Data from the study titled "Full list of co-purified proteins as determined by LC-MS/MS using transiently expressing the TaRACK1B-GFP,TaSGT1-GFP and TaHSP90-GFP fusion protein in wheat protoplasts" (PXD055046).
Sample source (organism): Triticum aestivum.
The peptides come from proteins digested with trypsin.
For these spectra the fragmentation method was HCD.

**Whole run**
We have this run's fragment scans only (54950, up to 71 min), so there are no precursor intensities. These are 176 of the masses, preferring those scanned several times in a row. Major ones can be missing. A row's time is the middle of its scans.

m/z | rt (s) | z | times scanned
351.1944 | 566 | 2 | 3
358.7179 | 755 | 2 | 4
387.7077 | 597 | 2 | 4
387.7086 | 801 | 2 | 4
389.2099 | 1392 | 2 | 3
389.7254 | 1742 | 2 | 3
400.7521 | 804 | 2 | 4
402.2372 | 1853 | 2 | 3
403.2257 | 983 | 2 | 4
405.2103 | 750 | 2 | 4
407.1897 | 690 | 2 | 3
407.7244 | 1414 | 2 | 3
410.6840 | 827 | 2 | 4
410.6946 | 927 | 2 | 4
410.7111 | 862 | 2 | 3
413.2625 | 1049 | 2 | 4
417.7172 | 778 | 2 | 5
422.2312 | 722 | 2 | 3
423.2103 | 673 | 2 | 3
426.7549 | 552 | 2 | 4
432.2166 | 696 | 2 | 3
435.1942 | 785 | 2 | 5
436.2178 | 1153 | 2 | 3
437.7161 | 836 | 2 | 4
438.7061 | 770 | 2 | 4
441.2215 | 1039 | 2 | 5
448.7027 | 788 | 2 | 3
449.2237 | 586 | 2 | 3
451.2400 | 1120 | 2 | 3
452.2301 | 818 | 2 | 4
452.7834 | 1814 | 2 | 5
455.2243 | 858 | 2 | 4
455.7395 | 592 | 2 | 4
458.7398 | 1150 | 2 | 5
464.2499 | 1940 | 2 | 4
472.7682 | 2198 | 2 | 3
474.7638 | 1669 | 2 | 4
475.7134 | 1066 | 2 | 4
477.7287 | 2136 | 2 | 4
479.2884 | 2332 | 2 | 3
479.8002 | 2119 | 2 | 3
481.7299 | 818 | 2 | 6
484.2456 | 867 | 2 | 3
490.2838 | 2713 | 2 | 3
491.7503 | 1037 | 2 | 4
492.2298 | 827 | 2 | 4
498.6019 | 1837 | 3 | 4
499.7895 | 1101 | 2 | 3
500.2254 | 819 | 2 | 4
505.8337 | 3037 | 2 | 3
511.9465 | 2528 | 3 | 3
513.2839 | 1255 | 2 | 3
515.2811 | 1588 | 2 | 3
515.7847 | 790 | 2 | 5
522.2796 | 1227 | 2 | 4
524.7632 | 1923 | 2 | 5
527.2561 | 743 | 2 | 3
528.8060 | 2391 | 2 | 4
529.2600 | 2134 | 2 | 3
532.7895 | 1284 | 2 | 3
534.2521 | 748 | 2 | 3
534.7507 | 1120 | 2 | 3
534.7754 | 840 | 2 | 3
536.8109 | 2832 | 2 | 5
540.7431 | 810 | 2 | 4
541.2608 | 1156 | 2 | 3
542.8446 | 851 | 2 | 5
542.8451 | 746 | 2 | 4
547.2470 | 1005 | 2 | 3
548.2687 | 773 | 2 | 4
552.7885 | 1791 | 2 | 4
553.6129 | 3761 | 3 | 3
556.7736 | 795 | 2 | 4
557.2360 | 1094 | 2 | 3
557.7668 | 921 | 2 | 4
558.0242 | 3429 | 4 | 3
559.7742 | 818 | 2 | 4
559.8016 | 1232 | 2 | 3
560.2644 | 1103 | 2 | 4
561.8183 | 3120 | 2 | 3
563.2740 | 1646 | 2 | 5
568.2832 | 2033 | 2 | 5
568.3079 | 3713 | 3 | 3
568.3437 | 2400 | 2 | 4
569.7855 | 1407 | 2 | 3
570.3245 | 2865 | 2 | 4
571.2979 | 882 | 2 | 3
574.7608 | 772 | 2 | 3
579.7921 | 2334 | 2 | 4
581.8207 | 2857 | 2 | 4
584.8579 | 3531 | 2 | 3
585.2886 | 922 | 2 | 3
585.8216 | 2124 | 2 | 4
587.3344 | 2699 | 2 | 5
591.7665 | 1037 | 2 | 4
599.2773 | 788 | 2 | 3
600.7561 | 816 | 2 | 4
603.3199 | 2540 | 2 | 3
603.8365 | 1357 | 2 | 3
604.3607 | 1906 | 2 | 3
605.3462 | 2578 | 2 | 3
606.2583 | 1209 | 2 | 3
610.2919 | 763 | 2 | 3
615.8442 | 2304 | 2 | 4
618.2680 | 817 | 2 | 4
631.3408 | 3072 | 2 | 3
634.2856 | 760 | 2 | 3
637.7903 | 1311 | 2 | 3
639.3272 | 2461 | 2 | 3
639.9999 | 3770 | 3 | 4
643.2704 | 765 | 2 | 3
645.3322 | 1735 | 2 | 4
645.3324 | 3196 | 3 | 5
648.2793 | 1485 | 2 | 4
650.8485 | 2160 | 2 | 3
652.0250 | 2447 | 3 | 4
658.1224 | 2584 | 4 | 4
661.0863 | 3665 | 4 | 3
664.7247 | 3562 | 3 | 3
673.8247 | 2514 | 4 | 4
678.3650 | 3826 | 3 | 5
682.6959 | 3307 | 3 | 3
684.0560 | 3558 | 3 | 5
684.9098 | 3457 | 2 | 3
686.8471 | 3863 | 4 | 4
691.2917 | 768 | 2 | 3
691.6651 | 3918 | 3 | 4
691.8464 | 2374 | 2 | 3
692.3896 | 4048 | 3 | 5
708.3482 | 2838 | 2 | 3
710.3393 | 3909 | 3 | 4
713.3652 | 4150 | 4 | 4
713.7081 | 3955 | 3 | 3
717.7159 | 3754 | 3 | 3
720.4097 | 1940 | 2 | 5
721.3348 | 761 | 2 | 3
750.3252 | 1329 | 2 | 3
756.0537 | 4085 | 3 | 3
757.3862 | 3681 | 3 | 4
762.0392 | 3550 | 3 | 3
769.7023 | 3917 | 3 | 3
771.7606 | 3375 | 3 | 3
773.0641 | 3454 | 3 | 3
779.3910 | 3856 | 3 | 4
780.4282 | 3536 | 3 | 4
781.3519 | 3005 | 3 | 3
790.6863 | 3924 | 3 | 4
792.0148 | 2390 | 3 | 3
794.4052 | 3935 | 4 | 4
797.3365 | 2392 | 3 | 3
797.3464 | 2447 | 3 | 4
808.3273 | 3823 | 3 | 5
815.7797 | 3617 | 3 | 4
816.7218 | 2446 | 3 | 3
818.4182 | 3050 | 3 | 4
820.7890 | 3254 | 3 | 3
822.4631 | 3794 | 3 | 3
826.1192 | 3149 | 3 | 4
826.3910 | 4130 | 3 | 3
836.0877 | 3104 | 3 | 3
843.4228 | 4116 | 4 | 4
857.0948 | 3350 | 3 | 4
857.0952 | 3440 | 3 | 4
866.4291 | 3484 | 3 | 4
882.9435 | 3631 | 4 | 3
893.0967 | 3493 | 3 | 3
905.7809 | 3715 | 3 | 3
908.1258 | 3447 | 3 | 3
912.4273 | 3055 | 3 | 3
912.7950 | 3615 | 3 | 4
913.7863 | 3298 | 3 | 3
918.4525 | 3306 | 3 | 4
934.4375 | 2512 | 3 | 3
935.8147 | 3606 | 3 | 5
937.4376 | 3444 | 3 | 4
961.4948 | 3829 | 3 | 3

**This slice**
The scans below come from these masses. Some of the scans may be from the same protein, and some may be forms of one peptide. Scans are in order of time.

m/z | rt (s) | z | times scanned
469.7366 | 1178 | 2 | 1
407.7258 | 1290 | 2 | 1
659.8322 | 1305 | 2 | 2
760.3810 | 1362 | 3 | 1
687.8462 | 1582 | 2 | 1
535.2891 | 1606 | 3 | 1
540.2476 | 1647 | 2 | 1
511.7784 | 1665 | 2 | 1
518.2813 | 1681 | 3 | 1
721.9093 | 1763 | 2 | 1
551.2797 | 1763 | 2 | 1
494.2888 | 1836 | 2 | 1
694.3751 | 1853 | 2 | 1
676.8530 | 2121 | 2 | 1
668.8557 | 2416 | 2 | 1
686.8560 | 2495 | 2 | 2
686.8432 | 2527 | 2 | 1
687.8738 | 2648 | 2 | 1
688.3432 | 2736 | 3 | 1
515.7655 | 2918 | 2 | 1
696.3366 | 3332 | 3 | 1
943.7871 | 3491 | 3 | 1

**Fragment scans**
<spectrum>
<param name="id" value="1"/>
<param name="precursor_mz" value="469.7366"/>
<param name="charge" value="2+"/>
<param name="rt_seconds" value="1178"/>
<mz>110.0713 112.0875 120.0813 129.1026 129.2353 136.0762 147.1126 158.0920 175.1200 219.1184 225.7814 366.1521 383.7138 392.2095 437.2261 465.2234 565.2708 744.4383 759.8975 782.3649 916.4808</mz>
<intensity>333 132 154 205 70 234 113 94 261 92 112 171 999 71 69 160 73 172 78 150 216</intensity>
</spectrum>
Labelled peaks: no assignments
Proposed peptides: unassigned

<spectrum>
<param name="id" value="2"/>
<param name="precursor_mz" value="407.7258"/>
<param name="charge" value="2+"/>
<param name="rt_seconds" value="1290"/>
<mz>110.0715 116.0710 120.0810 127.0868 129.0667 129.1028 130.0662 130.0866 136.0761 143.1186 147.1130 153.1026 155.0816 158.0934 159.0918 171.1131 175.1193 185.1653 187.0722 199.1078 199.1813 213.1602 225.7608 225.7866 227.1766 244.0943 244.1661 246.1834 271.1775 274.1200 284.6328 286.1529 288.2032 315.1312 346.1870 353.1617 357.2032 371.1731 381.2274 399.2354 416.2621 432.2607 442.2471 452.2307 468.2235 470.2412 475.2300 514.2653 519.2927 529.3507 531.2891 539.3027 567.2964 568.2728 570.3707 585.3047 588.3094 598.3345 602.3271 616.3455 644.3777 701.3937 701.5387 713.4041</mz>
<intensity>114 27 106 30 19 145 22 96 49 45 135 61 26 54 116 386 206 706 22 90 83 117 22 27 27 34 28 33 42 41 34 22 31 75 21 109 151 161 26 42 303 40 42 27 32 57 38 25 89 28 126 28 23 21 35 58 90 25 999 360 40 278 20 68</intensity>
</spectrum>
Labelled peaks: 147.1130 y1, 246.1834 y2, 432.2607 y3, 519.2927 y4, 616.3455 y5, 713.4041 y6, 357.2032 y6++, 199.1078 b2, 129.1028 y1-H2O, 130.0866 y1-NH3, 598.3345 y5-H2O, 171.1131 a2, 353.1617 PSW-H2O internal, 371.1731 PSW internal, 468.2235 PPSW internal, 470.2412 PSWV internal, 567.2964 PPSWV internal, 159.0918 imm(W)
Proposed peptides: {"TPPSWVK": 0.95}

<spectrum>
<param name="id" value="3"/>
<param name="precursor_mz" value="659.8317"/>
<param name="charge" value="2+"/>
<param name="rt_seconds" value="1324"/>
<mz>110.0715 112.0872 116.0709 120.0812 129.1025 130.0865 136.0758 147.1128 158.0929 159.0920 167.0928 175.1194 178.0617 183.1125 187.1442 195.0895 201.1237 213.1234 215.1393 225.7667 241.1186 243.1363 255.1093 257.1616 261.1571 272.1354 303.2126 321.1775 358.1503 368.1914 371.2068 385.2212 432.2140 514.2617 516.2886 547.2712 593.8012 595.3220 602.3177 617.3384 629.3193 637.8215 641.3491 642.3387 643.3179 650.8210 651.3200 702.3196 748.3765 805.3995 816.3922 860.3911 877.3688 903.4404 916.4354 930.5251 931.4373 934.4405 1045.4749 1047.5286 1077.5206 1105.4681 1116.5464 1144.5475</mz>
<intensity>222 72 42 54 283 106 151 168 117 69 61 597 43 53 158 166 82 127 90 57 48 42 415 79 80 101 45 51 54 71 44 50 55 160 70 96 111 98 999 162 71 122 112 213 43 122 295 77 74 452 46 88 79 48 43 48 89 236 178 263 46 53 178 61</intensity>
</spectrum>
Labelled peaks: 175.1194 y1, 516.2886 y5, 617.3384 y6, 748.3765 y7, 805.3995 y8, 934.4405 y9, 1047.5286 y10, 602.3177 y11++, 272.1354 b2, 385.2212 b3, 514.2617 b4, 702.3196 b6, 860.3911 b8, 931.4373 b9, 1045.4749 b10, 1144.5475 b11, 158.0929 y1-NH3, 257.1616 y2-NH3, 371.2068 y3-NH3, 916.4354 y9-H2O, 593.8012 y11-NH3++, 255.1093 b2-NH3, 368.1914 b3-NH3, 903.4404 a9, 1116.5464 a11, 650.8210 precursor-H2O++, 651.3200 precursor-NH3++, 215.1393 LE-CO internal, 243.1363 LE internal, 112.0872 imm(R-NH3)
Proposed peptides: {"DRLEGMTGANVR": 0.99}

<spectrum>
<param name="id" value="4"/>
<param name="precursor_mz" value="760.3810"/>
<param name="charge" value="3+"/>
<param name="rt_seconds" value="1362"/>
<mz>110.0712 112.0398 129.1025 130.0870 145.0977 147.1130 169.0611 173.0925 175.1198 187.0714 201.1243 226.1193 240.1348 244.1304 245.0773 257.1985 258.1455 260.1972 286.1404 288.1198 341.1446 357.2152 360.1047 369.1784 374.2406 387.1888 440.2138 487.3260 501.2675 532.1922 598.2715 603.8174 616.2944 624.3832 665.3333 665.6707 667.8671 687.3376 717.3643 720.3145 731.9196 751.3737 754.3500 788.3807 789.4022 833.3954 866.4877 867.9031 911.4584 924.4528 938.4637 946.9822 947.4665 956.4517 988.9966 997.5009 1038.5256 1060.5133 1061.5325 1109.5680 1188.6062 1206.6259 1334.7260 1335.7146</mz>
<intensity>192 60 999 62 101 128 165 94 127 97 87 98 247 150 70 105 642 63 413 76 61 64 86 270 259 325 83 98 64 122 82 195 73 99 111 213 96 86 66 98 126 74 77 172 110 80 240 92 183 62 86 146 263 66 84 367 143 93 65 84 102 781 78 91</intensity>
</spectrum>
Labelled peaks: 147.1130 y1, 260.1972 y2, 374.2406 y3, 487.3260 y4, 624.3832 y5, 866.4877 y9, 1038.5256 y11, 1109.5680 y12, 1206.6259 y13, 603.8174 y13++, 1334.7260 y14, 667.8671 y14++, 731.9196 y15++, 911.4584 y18++, 946.9822 y19++, 997.5009 y20++, 665.3333 y20+++, 717.3643 y22+++, 187.0714 b2, 286.1404 b3, 387.1888 b4, 129.1025 y1-H2O, 130.0870 y1-NH3, 357.2152 y3-NH3, 1188.6062 y13-H2O, 938.4637 y19-NH3++, 988.9966 y20-NH3++, 169.0611 b2-H2O, 369.1784 b4-H2O, 440.2138 b5-H2O, 258.1455 a3, 145.0977 TA-CO internal, 173.0925 TA internal, 201.1243 VT internal, 226.1193 PAG internal, 244.1304 DK internal, 245.0773 DE internal, 257.1985 KK internal, 288.1198 TAD internal, 341.1446 PAGD internal, 360.1047 DED internal, 501.2675 EDKK internal, 110.0712 imm(H), 665.6707 y20+++ 13C
Proposed peptides: {"[+42.0106]-SGVTADEDKKPAGDGGGAHINLK": 0.99}

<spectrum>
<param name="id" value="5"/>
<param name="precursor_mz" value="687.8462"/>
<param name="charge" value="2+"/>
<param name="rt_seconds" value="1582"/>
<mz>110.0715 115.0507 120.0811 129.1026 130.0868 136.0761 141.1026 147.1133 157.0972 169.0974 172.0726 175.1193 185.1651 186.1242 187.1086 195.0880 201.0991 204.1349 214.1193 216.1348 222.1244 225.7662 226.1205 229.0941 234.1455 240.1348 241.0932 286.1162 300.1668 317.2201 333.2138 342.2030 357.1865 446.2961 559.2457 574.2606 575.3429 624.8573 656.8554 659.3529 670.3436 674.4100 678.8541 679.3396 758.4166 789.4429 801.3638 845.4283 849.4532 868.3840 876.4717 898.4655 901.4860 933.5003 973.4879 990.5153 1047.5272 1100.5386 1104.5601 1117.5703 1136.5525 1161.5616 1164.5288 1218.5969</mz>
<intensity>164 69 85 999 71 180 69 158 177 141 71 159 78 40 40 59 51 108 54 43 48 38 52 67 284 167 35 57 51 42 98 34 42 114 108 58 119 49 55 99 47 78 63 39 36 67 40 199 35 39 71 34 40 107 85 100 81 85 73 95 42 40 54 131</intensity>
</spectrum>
Labelled peaks: 147.1133 y1, 234.1455 y2, 333.2138 y3, 446.2961 y4, 575.3429 y5, 674.4100 y6, 789.4429 y7, 876.4717 y8, 933.5003 y9, 990.5153 y10, 1047.5272 y11, 1104.5601 y12, 1161.5616 y13, 1218.5969 y14, 157.0972 b2, 214.1193 b3, 130.0868 y1-NH3, 216.1348 y2-H2O, 973.4879 y10-NH3, 129.1026 a2, 186.1242 a3, 679.3396 precursor-NH3++, 115.0507 GG internal, 169.0974 VS-H2O internal, 172.0726 GGG internal, 187.1086 VS internal, 229.0941 GGGG internal, 342.2030 VEL internal
Proposed peptides: {"GVGGGGGGSDVELVSK": 0.99}

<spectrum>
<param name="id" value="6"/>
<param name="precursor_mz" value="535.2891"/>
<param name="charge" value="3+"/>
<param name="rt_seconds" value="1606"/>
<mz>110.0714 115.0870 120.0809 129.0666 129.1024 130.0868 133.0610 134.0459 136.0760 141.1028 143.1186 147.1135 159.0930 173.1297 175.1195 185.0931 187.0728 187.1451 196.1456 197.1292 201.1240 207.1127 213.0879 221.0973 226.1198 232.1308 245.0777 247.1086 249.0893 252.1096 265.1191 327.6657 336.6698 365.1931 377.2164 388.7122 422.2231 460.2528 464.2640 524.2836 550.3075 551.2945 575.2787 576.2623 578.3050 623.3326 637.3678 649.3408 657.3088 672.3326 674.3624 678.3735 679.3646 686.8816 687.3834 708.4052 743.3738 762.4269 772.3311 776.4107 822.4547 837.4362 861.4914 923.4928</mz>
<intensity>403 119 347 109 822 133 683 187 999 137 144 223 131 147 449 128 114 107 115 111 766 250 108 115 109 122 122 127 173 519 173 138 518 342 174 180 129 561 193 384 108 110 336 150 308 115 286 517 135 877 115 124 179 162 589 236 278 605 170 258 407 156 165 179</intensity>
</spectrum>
Labelled peaks: 175.1195 y1, 460.2528 y4, 575.2787 y5, 672.3326 y6, 336.6698 y6++, 743.3738 y7, 578.3050 b7, 649.3408 b8, 762.4269 b9, 861.4914 b10, 623.3326 b14++, 327.6657 y6-H2O++, 115.0870 a2, 550.3075 a7, 365.1931 AHGV internal, 110.0714 imm(H)
Proposed peptides: {"AAAAHGVALVAPDTSPR": 0.99}

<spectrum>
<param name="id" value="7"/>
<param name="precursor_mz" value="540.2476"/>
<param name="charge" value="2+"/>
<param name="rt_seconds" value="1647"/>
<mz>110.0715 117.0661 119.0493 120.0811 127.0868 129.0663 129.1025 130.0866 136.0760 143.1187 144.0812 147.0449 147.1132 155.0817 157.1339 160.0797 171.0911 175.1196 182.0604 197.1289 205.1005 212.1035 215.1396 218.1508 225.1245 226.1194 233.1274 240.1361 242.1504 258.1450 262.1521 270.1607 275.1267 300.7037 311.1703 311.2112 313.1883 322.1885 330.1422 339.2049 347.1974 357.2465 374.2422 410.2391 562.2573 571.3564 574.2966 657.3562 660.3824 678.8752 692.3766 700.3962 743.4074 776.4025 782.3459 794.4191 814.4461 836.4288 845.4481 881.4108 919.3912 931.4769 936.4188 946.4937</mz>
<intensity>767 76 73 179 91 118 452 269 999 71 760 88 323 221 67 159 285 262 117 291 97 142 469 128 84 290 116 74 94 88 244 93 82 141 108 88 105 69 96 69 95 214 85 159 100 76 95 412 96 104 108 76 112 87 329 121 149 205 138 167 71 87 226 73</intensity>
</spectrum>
Labelled peaks: no assignments
Proposed peptides: unidentified

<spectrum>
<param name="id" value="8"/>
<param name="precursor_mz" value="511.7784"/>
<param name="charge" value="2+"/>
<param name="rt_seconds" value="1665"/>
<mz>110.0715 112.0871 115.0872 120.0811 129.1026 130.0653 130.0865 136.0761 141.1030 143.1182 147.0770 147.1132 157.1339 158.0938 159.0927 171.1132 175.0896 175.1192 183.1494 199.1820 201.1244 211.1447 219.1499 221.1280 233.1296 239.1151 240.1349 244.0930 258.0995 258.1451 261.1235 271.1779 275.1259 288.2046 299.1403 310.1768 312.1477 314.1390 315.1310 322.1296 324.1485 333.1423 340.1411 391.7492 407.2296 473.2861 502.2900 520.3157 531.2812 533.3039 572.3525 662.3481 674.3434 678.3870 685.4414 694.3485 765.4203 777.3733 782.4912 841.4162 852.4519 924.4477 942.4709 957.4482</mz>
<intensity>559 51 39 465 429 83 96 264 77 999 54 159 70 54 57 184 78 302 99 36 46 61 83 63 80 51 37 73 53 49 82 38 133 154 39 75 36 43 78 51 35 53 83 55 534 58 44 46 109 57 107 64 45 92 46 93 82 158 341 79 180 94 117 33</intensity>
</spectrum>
Labelled peaks: 147.1132 y1, 310.1768 y2, 407.2296 y3, 520.3157 y4, 678.3870 y6, 765.4203 y7, 852.4519 y8, 171.1132 b2, 258.1451 b3, 129.1026 y1-H2O, 130.0865 y1-NH3, 240.1349 b3-H2O, 143.1182 a2, 333.1423 SSSA internal, 136.0761 imm(Y)
Proposed peptides: {"GISSSALPYK": 0.99}
Further peaks fit a co-eluting peptide: VFDEGITSR, 2+, precursor 512.26. Ions: 175.1192 y1, 533.3039 y5, 662.3481 y6, 777.3733 y7, 924.4477 y8

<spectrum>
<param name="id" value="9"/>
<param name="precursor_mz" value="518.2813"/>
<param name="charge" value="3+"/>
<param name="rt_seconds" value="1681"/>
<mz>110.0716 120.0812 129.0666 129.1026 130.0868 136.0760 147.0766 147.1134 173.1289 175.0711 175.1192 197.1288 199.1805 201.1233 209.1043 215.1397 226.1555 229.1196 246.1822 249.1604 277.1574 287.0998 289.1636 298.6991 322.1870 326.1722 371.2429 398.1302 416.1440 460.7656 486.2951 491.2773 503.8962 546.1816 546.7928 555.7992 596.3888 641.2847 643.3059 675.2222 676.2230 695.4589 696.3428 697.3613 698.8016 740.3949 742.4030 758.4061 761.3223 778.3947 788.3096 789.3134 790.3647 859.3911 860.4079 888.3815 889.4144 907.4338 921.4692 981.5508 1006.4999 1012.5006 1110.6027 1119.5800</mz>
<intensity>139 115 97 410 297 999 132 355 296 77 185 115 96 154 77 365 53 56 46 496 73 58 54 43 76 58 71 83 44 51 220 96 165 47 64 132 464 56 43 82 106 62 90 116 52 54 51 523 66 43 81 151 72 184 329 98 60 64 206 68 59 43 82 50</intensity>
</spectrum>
Labelled peaks: 175.1192 y1, 371.2429 y3, 596.3888 y5, 298.6991 y5++, 695.4589 y6, 981.5508 y9, 491.2773 y9++, 1110.6027 y10, 555.7992 y10++, 546.7928 y10-H2O++, 326.1722 b3-H2O, 215.1397 a2
Proposed peptides: {"EITVEGNDVPKPVR": 0.90}

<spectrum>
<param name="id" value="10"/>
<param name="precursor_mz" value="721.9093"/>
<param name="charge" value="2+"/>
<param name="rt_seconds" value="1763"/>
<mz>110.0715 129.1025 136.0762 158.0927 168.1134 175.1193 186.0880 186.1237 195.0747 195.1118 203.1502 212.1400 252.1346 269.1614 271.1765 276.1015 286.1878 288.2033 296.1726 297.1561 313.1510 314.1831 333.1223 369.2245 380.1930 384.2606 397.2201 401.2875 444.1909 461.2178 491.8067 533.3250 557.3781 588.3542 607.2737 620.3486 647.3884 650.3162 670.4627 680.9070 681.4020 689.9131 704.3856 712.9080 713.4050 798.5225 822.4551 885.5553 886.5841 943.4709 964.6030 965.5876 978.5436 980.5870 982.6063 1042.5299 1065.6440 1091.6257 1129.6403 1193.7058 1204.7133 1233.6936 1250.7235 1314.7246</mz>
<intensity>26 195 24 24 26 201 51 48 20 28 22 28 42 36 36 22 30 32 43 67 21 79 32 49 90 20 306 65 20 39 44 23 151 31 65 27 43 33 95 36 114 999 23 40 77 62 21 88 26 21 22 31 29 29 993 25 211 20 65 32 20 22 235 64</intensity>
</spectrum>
Labelled peaks: 175.1193 y1, 288.2033 y2, 401.2875 y3, 557.3781 y5, 670.4627 y6, 798.5225 y7, 885.5553 y8, 982.6063 y9, 491.8067 y9++, 1129.6403 y10, 1314.7246 y12, 186.1237 b2, 314.1831 b3, 461.2178 b4, 943.4709 b9, 1042.5299 b10, 158.0927 y1-NH3, 271.1765 y2-NH3, 384.2606 y3-NH3, 964.6030 y9-H2O, 965.5876 y9-NH3, 1065.6440 y10-CH4SO, 1193.7058 y11-CH4SO, 620.3486 y11-H2O++, 1250.7235 y12-CH4SO, 168.1134 b2-H2O, 296.1726 b3-H2O, 297.1561 b3-NH3, 397.2201 b4-CH4SO, 444.1909 b4-NH3, 978.5436 b10-CH4SO, 1091.6257 b11-CH4SO, 1204.7133 b12-CH4SO, 286.1878 a3, 689.9131 precursor-CH4SO++, 712.9080 precursor-H2O++, 713.4050 precursor-NH3++, 186.0880 GQ internal, 276.1015 QM[+15.9949] internal, 313.1510 PSQ internal, 333.1223 GQM[+15.9949] internal
Proposed peptides: {"KGQM[+15.9949]PSQIGVLLR": 0.99}

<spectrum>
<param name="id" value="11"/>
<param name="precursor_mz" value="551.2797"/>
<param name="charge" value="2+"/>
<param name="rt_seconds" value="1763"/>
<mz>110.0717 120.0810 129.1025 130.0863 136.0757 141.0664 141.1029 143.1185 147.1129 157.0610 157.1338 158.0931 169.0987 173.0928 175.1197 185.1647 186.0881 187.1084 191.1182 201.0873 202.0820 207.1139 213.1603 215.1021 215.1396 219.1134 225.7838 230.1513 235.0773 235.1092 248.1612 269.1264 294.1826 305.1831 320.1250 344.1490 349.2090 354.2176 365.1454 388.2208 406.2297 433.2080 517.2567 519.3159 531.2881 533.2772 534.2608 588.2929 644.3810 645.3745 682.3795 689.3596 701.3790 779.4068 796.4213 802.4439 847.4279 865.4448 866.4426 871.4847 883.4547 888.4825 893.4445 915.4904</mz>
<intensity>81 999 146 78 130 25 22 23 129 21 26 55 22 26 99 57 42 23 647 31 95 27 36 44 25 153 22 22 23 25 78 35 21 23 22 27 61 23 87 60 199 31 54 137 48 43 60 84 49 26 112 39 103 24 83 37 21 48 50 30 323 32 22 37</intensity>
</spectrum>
Labelled peaks: 147.1129 y1, 248.1612 y2, 349.2090 y3, 406.2297 y4, 519.3159 y5, 682.3795 y6, 796.4213 y7, 883.4547 y8, 219.1134 b2, 129.1025 y1-H2O, 130.0863 y1-NH3, 230.1513 y2-H2O, 388.2208 y4-H2O, 865.4448 y8-H2O, 191.1182 a2, 202.0820 SN internal, 207.1139 FS-CO internal, 235.1092 FS internal, 365.1454 SNY internal, 120.0810 imm(F), 136.0757 imm(Y), 866.4426 y8-H2O 13C
Proposed peptides: {"AFSNYLGTTK": 0.99}

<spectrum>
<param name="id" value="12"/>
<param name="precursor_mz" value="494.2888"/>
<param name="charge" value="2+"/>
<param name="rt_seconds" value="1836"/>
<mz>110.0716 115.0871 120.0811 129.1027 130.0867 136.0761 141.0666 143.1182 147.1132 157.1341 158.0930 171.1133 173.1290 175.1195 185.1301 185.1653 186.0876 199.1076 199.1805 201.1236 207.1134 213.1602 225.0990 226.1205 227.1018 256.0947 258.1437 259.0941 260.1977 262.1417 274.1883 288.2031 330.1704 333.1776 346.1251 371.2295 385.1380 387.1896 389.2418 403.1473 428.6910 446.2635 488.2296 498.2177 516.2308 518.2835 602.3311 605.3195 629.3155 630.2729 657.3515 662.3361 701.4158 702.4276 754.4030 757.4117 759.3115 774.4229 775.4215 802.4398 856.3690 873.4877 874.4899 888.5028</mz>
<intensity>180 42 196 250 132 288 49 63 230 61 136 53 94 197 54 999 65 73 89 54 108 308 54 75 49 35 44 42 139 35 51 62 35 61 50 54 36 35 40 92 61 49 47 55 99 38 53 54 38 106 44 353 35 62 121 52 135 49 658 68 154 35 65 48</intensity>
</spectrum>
Labelled peaks: 147.1132 y1, 260.1977 y2, 389.2418 y3, 518.2835 y4, 605.3195 y5, 662.3361 y6, 775.4215 y7, 888.5028 y8, 213.1602 b2, 129.1027 y1-H2O, 130.0867 y1-NH3, 371.2295 y3-H2O, 757.4117 y7-H2O, 185.1653 a2, 143.1182 IG-CO internal, 171.1133 IG internal, 258.1437 IGS internal, 259.0941 EE internal, 346.1251 SEE internal, 387.1896 IGSE internal, 403.1473 GSEE internal
Proposed peptides: {"VIIGSEELK": 0.99}

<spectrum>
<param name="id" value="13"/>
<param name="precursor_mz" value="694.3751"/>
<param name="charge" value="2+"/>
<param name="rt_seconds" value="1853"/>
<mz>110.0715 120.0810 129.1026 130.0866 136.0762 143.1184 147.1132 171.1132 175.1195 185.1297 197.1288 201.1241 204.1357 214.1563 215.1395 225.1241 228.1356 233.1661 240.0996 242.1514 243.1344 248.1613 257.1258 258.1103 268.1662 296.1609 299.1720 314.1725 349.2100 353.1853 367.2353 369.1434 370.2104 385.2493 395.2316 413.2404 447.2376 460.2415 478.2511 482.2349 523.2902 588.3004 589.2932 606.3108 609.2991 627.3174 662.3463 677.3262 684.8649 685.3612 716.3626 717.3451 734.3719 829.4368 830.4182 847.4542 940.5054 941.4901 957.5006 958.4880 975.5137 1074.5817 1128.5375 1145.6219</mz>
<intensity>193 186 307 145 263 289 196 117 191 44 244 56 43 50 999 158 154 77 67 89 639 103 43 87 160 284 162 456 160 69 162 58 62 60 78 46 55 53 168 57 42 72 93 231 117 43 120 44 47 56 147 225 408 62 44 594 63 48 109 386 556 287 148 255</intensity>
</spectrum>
Labelled peaks: 147.1132 y1, 248.1613 y2, 349.2100 y3, 478.2511 y4, 606.3108 y5, 734.3719 y6, 847.4542 y7, 975.5137 y8, 1074.5817 y9, 1145.6219 y10, 243.1344 b2, 314.1725 b3, 413.2404 b4, 129.1026 y1-H2O, 130.0866 y1-NH3, 460.2415 y4-H2O, 588.3004 y5-H2O, 716.3626 y6-H2O, 717.3451 y6-NH3, 829.4368 y7-H2O, 957.5006 y8-H2O, 958.4880 y8-NH3, 225.1241 b2-H2O, 296.1609 b3-H2O, 395.2316 b4-H2O, 523.2902 b5-H2O, 215.1395 a2, 143.1184 AV-CO internal, 171.1132 AV internal, 185.1297 LA internal, 214.1563 QI-CO internal, 228.1356 VQ internal, 240.0996 QE-H2O internal, 242.1514 QI internal, 257.1258 QQ internal, 258.1103 QE internal, 299.1720 AVQ internal, 370.2104 QIQ internal
Proposed peptides: {"ELAVQIQQETTK": 0.99}

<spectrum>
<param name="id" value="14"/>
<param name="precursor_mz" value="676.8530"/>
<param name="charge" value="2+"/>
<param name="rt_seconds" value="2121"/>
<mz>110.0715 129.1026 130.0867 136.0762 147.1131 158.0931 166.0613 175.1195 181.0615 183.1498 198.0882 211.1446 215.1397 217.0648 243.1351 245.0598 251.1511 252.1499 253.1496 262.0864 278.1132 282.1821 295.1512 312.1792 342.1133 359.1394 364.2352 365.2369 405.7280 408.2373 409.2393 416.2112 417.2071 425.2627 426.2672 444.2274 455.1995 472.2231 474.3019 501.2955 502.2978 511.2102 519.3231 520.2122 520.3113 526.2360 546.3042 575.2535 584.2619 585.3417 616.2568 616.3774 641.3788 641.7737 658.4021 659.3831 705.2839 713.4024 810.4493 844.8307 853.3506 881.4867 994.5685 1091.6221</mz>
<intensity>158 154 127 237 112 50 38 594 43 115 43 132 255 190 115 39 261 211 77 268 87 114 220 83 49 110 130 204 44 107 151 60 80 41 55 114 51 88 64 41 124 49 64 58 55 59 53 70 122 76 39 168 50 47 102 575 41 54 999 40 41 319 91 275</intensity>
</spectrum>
Labelled peaks: 175.1195 y1, 585.3417 y5, 713.4024 y7, 810.4493 y8, 405.7280 y8++, 881.4867 y9, 994.5685 y10, 1091.6221 y11, 262.0864 b2, 359.1394 b3, 472.2231 b4, 158.0931 y1-NH3, 198.0882 b2-CH4SO, 245.0598 b2-NH3, 342.1133 b3-NH3, 455.1995 b4-NH3, 526.2360 b5-NH3, 444.2274 a4, 282.1821 PLA internal
Proposed peptides: {"M[+15.9949]NPLAPGAPALER": 0.99}

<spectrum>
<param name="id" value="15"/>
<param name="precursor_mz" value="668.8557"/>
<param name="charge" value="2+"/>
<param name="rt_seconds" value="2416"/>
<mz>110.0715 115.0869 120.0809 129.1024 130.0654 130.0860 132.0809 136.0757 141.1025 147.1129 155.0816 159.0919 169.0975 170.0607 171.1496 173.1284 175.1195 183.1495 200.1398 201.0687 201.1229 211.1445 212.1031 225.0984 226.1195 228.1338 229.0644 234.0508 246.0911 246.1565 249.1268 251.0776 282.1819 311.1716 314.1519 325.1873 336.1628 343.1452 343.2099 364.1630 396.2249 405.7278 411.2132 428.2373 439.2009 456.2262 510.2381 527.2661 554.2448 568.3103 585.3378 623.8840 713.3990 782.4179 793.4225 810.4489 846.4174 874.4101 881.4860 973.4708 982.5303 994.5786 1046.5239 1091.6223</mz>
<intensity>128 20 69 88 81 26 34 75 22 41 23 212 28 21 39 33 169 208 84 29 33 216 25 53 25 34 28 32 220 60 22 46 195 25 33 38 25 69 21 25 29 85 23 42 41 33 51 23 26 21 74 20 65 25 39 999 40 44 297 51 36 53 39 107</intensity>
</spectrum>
Relative to scan 14, the neutral mass is about 15.99 Da lighter. Recurring here: that scan's y1, y5, y7, y8, y8++, y9, y10 and y11. Moved by the same mass: that scan's b2 to 246.0911, b3 to 343.1452, b4 to 456.2262.
Labelled peaks: 175.1195 y1, 585.3378 y5, 713.3990 y7, 810.4489 y8, 405.7278 y8++, 881.4860 y9, 994.5786 y10, 1091.6223 y11, 246.0911 b2, 343.1452 b3, 456.2262 b4, 527.2661 b5, 568.3103 y5-NH3, 793.4225 y8-NH3, 229.0644 b2-NH3, 439.2009 b4-NH3, 510.2381 b5-NH3, 141.1025 AP-CO internal, 155.0816 PG internal, 169.0975 AP internal, 183.1495 PL-CO internal, 211.1445 PL internal, 212.1031 NP internal, 226.1195 APG internal, 282.1819 PLA internal, 325.1873 NPL internal, 396.2249 NPLA internal
Proposed peptides: {"MNPLAPGAPALER": 0.99}

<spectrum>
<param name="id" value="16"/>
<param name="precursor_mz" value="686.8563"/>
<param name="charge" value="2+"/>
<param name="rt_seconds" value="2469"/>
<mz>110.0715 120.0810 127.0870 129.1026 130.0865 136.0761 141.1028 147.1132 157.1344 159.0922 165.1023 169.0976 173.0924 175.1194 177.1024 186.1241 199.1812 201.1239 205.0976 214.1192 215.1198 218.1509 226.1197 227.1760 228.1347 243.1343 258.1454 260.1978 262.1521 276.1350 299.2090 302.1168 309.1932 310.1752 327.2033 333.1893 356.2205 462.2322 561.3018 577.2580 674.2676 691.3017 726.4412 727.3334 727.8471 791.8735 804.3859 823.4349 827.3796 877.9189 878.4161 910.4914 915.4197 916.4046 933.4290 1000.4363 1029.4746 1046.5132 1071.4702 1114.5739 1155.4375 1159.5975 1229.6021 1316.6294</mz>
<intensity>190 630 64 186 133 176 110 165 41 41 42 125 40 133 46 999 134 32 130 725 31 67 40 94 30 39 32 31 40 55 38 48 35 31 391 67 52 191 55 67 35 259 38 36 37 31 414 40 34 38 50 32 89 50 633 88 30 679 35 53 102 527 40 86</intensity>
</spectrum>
Labelled peaks: 175.1194 y1, 262.1521 y2, 333.1893 y3, 462.2322 y4, 577.2580 y5, 691.3017 y6, 804.3859 y7, 933.4290 y8, 1046.5132 y9, 1159.5975 y10, 214.1192 b2, 327.2033 b3, 915.4197 y8-H2O, 916.4046 y8-NH3, 309.1932 b3-H2O, 310.1752 b3-NH3, 186.1241 a2, 299.2090 a3, 199.1812 LL-CO internal, 227.1760 LL internal, 228.1347 IN internal, 243.1343 LE internal, 356.2205 LLE internal
Proposed peptides: {"NVLLEINDEASR": 0.99}

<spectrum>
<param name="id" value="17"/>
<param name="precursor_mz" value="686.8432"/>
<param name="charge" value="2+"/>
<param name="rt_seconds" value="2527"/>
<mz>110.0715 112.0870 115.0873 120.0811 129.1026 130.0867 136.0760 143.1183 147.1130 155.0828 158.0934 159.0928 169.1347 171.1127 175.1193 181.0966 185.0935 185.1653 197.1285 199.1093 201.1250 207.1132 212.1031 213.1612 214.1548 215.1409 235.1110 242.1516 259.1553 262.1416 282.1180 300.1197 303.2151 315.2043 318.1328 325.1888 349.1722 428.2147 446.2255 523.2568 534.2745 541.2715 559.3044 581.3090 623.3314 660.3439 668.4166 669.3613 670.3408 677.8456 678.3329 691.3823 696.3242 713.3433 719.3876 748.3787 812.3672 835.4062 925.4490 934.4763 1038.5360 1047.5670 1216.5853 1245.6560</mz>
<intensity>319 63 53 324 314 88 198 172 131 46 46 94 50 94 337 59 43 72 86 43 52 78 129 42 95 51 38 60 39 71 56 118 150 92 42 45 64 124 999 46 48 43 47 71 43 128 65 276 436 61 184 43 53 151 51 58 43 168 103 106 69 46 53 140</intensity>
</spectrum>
Labelled peaks: 175.1193 y1, 660.3439 y6, 1216.5853 y10, 713.3433 b5, 158.0934 y1-NH3, 696.3242 b5-NH3, 677.8456 precursor-H2O++, 678.3329 precursor-NH3++, 112.0870 imm(R-NH3), 120.0811 imm(F)
Proposed peptides: {"RFFFDLGSNNR": 0.90}

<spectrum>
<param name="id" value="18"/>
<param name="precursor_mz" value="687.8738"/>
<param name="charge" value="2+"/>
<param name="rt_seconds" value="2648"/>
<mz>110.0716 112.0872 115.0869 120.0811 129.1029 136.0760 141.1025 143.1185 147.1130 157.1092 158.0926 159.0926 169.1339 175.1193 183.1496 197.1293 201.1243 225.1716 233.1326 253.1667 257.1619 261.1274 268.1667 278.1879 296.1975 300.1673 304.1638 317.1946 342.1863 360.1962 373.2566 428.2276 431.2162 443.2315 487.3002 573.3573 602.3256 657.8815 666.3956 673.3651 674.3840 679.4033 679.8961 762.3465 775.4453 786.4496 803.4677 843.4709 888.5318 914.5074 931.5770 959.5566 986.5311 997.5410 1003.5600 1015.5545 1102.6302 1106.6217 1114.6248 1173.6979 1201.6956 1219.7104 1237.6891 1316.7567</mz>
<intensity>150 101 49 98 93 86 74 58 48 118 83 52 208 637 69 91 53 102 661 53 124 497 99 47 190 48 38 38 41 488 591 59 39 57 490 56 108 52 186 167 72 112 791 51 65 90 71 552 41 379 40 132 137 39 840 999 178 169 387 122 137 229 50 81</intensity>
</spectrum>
Labelled peaks: 175.1193 y1, 317.1946 y3, 487.3002 y5, 602.3256 y6, 673.3651 y7, 786.4496 y8, 843.4709 y9, 914.5074 y10, 1015.5545 y11, 1114.6248 y12, 261.1274 b2, 360.1962 b3, 157.1092 y1-H2O, 158.0926 y1-NH3, 300.1673 y3-NH3, 997.5410 y11-H2O, 197.1293 b2-CH4SO, 296.1975 b3-CH4SO, 342.1863 b3-H2O, 443.2315 b4-H2O, 233.1326 a2, 201.1243 VT internal, 112.0872 imm(R-NH3)
Proposed peptides: {"M[+15.9949]LVTAGLADGLAAR": 0.99}
Further peaks fit a co-eluting peptide: RLFGVTTLDVVR, 2+, precursor 688.41. Ions: 373.2566 y3, 775.4453 b7, 803.4677 y7, 888.5318 b8, 959.5566 y9, 1003.5600 b9, 1102.6302 b10, 1106.6217 y10, 1201.6956 b11, 1219.7104 y11

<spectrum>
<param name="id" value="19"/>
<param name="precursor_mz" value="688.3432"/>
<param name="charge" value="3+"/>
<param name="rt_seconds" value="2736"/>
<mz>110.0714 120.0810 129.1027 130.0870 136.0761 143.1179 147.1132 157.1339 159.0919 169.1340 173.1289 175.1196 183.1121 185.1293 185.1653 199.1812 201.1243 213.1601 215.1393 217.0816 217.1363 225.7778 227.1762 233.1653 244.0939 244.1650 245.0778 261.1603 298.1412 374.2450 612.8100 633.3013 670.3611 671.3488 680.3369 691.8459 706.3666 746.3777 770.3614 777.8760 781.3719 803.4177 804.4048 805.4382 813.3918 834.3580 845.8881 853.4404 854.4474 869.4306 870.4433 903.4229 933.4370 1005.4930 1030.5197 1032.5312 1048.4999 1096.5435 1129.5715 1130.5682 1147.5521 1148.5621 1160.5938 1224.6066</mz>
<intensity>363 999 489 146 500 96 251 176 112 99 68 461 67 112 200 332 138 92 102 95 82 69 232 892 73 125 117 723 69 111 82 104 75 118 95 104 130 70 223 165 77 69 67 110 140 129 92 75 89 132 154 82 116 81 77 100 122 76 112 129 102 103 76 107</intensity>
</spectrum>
Labelled peaks: 175.1196 y1, 834.3580 y6, 933.4370 y7, 680.3369 y12++, 781.3719 y14++, 261.1603 b2, 374.2450 b3, 1130.5682 b12, 633.3013 y5-CH4SO, 770.3614 y6-CH4SO, 869.4306 y7-CH4SO, 233.1653 a2, 244.0939 AGD internal, 110.0714 imm(H), 120.0810 imm(F)
Proposed peptides: {"LFLAGDSAGANIVHDM[+15.9949]LM[+15.9949]R": 0.90}

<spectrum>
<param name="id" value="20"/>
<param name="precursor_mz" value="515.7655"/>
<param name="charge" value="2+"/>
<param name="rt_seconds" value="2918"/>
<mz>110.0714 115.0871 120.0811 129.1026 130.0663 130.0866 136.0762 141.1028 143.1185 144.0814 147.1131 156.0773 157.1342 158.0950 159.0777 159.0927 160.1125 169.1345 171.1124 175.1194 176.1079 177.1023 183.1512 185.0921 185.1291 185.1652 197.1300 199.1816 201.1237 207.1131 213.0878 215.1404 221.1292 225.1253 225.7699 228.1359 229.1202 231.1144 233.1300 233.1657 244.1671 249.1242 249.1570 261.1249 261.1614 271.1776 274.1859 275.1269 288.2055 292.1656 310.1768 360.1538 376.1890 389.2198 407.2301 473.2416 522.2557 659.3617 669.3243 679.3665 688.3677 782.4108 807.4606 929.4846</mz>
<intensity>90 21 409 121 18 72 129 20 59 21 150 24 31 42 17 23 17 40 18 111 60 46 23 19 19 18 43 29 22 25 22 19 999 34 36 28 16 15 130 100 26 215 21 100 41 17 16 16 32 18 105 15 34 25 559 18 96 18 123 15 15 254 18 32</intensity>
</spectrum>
Labelled peaks: 147.1131 y1, 310.1768 y2, 407.2301 y3, 522.2557 y4, 669.3243 y5, 782.4108 y6, 929.4846 y7, 249.1242 b2, 129.1026 y1-H2O, 130.0866 y1-NH3, 292.1656 y2-H2O, 389.2198 y3-H2O, 231.1144 b2-H2O, 221.1292 a2, 185.0921 DP-CO internal, 213.0878 DP internal, 233.1300 PY-CO internal, 233.1657 FL-CO internal, 261.1249 PY internal, 261.1614 FL internal, 360.1538 FDP internal, 376.1890 LFD internal, 473.2416 LFDP internal, 120.0811 imm(F), 136.0762 imm(Y)
Proposed peptides: {"TFLFDPYK": 0.99}

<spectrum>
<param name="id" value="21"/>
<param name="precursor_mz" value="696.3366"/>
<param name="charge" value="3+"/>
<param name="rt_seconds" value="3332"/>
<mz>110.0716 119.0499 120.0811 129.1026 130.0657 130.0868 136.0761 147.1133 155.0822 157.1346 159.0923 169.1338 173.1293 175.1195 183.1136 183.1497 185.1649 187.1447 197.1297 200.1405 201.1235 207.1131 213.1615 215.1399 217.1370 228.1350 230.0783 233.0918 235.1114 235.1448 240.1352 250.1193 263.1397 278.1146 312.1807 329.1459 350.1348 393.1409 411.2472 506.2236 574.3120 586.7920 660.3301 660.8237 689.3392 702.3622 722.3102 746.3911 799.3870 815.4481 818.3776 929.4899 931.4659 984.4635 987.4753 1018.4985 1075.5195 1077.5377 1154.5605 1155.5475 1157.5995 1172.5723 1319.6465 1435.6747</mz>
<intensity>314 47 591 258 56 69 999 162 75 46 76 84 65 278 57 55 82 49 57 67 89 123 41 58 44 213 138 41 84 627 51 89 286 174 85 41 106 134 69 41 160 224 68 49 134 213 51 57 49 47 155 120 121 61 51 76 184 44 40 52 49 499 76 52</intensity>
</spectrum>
Labelled peaks: 175.1195 y1, 312.1807 y2, 411.2472 y3, 574.3120 y4, 689.3392 y5, 818.3776 y6, 931.4659 y7, 1018.4985 y8, 1075.5195 y9, 1172.5723 y10, 586.7920 y10++, 1319.6465 y11, 660.3301 y11++, 263.1397 b2, 1154.5605 y10-H2O, 1155.5475 y10-NH3, 235.1448 a2, 155.0822 PG internal, 173.1293 SL-CO internal, 183.1136 SL-H2O internal, 185.1649 VI-CO internal, 200.1405 IN-CO internal, 201.1235 SL internal, 213.1615 VI internal, 228.1350 IN internal, 250.1193 NY-CO internal, 278.1146 NY internal, 393.1409 NYD internal, 506.2236 INYD internal, 110.0716 imm(H), 120.0811 imm(F), 136.0761 imm(Y)
Proposed peptides: {"YVINYDFPGSLEDYVHR": 0.99}
Further peaks fit a co-eluting peptide: SFDINLPAEMVR, 2+, precursor 696.35. Ions: 350.1348 b3, 702.3622 y6, 815.4481 y7, 929.4899 y8, 987.4753 b9, 1157.5995 y10

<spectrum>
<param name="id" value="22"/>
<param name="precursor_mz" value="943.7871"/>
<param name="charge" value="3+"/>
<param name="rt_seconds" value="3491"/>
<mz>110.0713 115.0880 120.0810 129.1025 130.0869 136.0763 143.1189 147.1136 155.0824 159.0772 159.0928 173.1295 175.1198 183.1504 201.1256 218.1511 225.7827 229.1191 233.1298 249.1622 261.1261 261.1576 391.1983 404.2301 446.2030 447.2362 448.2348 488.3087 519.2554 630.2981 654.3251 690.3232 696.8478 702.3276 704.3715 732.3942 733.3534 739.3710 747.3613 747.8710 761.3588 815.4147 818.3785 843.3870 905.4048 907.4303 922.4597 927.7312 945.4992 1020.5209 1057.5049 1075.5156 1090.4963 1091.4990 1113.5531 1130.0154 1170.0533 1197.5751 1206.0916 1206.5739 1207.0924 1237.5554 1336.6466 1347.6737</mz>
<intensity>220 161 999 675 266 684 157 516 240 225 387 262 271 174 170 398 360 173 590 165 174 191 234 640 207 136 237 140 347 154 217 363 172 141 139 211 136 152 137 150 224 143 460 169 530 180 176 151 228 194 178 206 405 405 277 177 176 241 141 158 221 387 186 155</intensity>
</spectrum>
Labelled peaks: 147.1136 y1, 218.1511 y2, 404.2301 y3, 519.2554 y4, 690.3232 y6, 761.3588 y7, 818.3785 y8, 905.4048 y9, 1090.4963 y11, 1237.5554 y12, 1336.6466 y13, 1113.5531 y20++, 1206.0916 y22++, 159.0772 b2, 1020.5209 b9, 747.3613 b13++, 129.1025 y1-H2O, 130.0869 y1-NH3, 201.1256 y2-NH3, 733.3534 y14-H2O++, 1197.5751 y22-NH3++, 155.0824 GP internal, 233.1298 PY-CO internal, 261.1261 PY internal, 446.2030 PYGQ internal, 120.0810 imm(F), 136.0763 imm(Y), 159.0928 imm(W), 1091.4990 y11 13C
Proposed peptides: {"TGPYGQIFRPDNFVFGQSGAGNN[+0.9840]WAK": 0.95}

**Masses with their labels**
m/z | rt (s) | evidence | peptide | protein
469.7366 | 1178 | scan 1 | unknown | -
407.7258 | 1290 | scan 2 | TPPSWVK | Small ribosomal subunit protein uS15 N-terminal domain-containing protein (A0A9R1K917)
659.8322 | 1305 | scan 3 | DRLEGMTGANVR | Transcription factor Pur-alpha 1 (A0A9R1F504)
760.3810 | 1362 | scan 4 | [+42.0106]-SGVTADEDKKPAGDGGGAHINLK | Small ubiquitin-related modifier (A0A9R1FPK4)
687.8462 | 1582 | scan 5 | GVGGGGGGSDVELVSK | Transcription factor Pur-alpha 1 (A0A9R1F504)
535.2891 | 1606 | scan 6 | AAAAHGVALVAPDTSPR | S-formylglutathione hydrolase (A0A9R1FQG6)
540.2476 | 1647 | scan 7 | unknown | -
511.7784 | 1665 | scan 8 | GISSSALPYK | Small ribosomal subunit protein uS15 N-terminal domain-containing protein (A0A9R1K917)
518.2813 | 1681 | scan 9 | EITVEGNDVPKPVR | RNA helicase (A0A3B6GNN2)
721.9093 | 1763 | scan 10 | KGQM[+15.9949]PSQIGVLLR | Small ribosomal subunit protein uS15 N-terminal domain-containing protein (A0A9R1K917)
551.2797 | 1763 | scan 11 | AFSNYLGTTK | S-formylglutathione hydrolase (A0A9R1FQG6)
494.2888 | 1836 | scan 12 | VIIGSEELK | RNA helicase (A0A3B6GNN2)
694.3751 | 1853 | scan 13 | ELAVQIQQETTK | RNA helicase (A0A3B6GNN2)
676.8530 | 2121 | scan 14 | M[+15.9949]NPLAPGAPALER | Alpha/beta hydrolase fold-3 domain-containing protein (A0A3B6MT57)
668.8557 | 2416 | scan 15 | MNPLAPGAPALER | Alpha/beta hydrolase fold-3 domain-containing protein (A0A3B6MT57)
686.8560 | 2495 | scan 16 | NVLLEINDEASR | Transcription factor Pur-alpha 1 (A0A9R1F504)
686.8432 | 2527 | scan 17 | RFFFDLGSNNR | Transcription factor Pur-alpha 1 (A0A9R1F504)
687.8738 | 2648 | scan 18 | M[+15.9949]LVTAGLADGLAAR | Alpha/beta hydrolase fold-3 domain-containing protein (A0A3B6MT57)
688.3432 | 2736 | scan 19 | LFLAGDSAGANIVHDM[+15.9949]LM[+15.9949]R | Alpha/beta hydrolase fold-3 domain-containing protein (A0A3B6MT57)
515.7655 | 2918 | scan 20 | TFLFDPYK | RNA helicase (A0A3B6GNN2)
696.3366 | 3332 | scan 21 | YVINYDFPGSLEDYVHR | RNA helicase (A0A3B6GNN2)
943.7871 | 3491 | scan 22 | TGPYGQIFRPDNFVFGQSGAGNN[+0.9840]WAK | TUBB5 (or a close relative)

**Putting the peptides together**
- Scans 2, 8 and 10: 3 peptides of Small ribosomal subunit protein uS15 N-terminal domain-containing protein (CFC21_054424, A0A9R1K917). These scans cover residues 10-19, 21-27 and 43-55 of its 151 residues.
- Scans 3, 5, 16 and 17: 4 peptides of Transcription factor Pur-alpha 1 (CFC21_035031, A0A9R1F504). These scans cover residues 26-41, 157-168, 237-247 and 287-298 of its 305 residues.
- Scans 6 and 11: 2 peptides of S-formylglutathione hydrolase (LOC123072371, A0A9R1FQG6). These scans cover residues 78-94 and 195-204 of its 290 residues.
- Scans 9, 12, 13, 20 and 21: 5 peptides of RNA helicase (A0A3B6GNN2). These scans cover residues 80-93, 177-188, 291-307 and 409-425 of its 496 residues.
- Scans 14, 15, 18 and 19: 3 peptides of Alpha/beta hydrolase fold-3 domain-containing protein (LOC123121753, A0A3B6MT57). These scans cover residues 152-170, 227-239 and 245-258 of its 311 residues.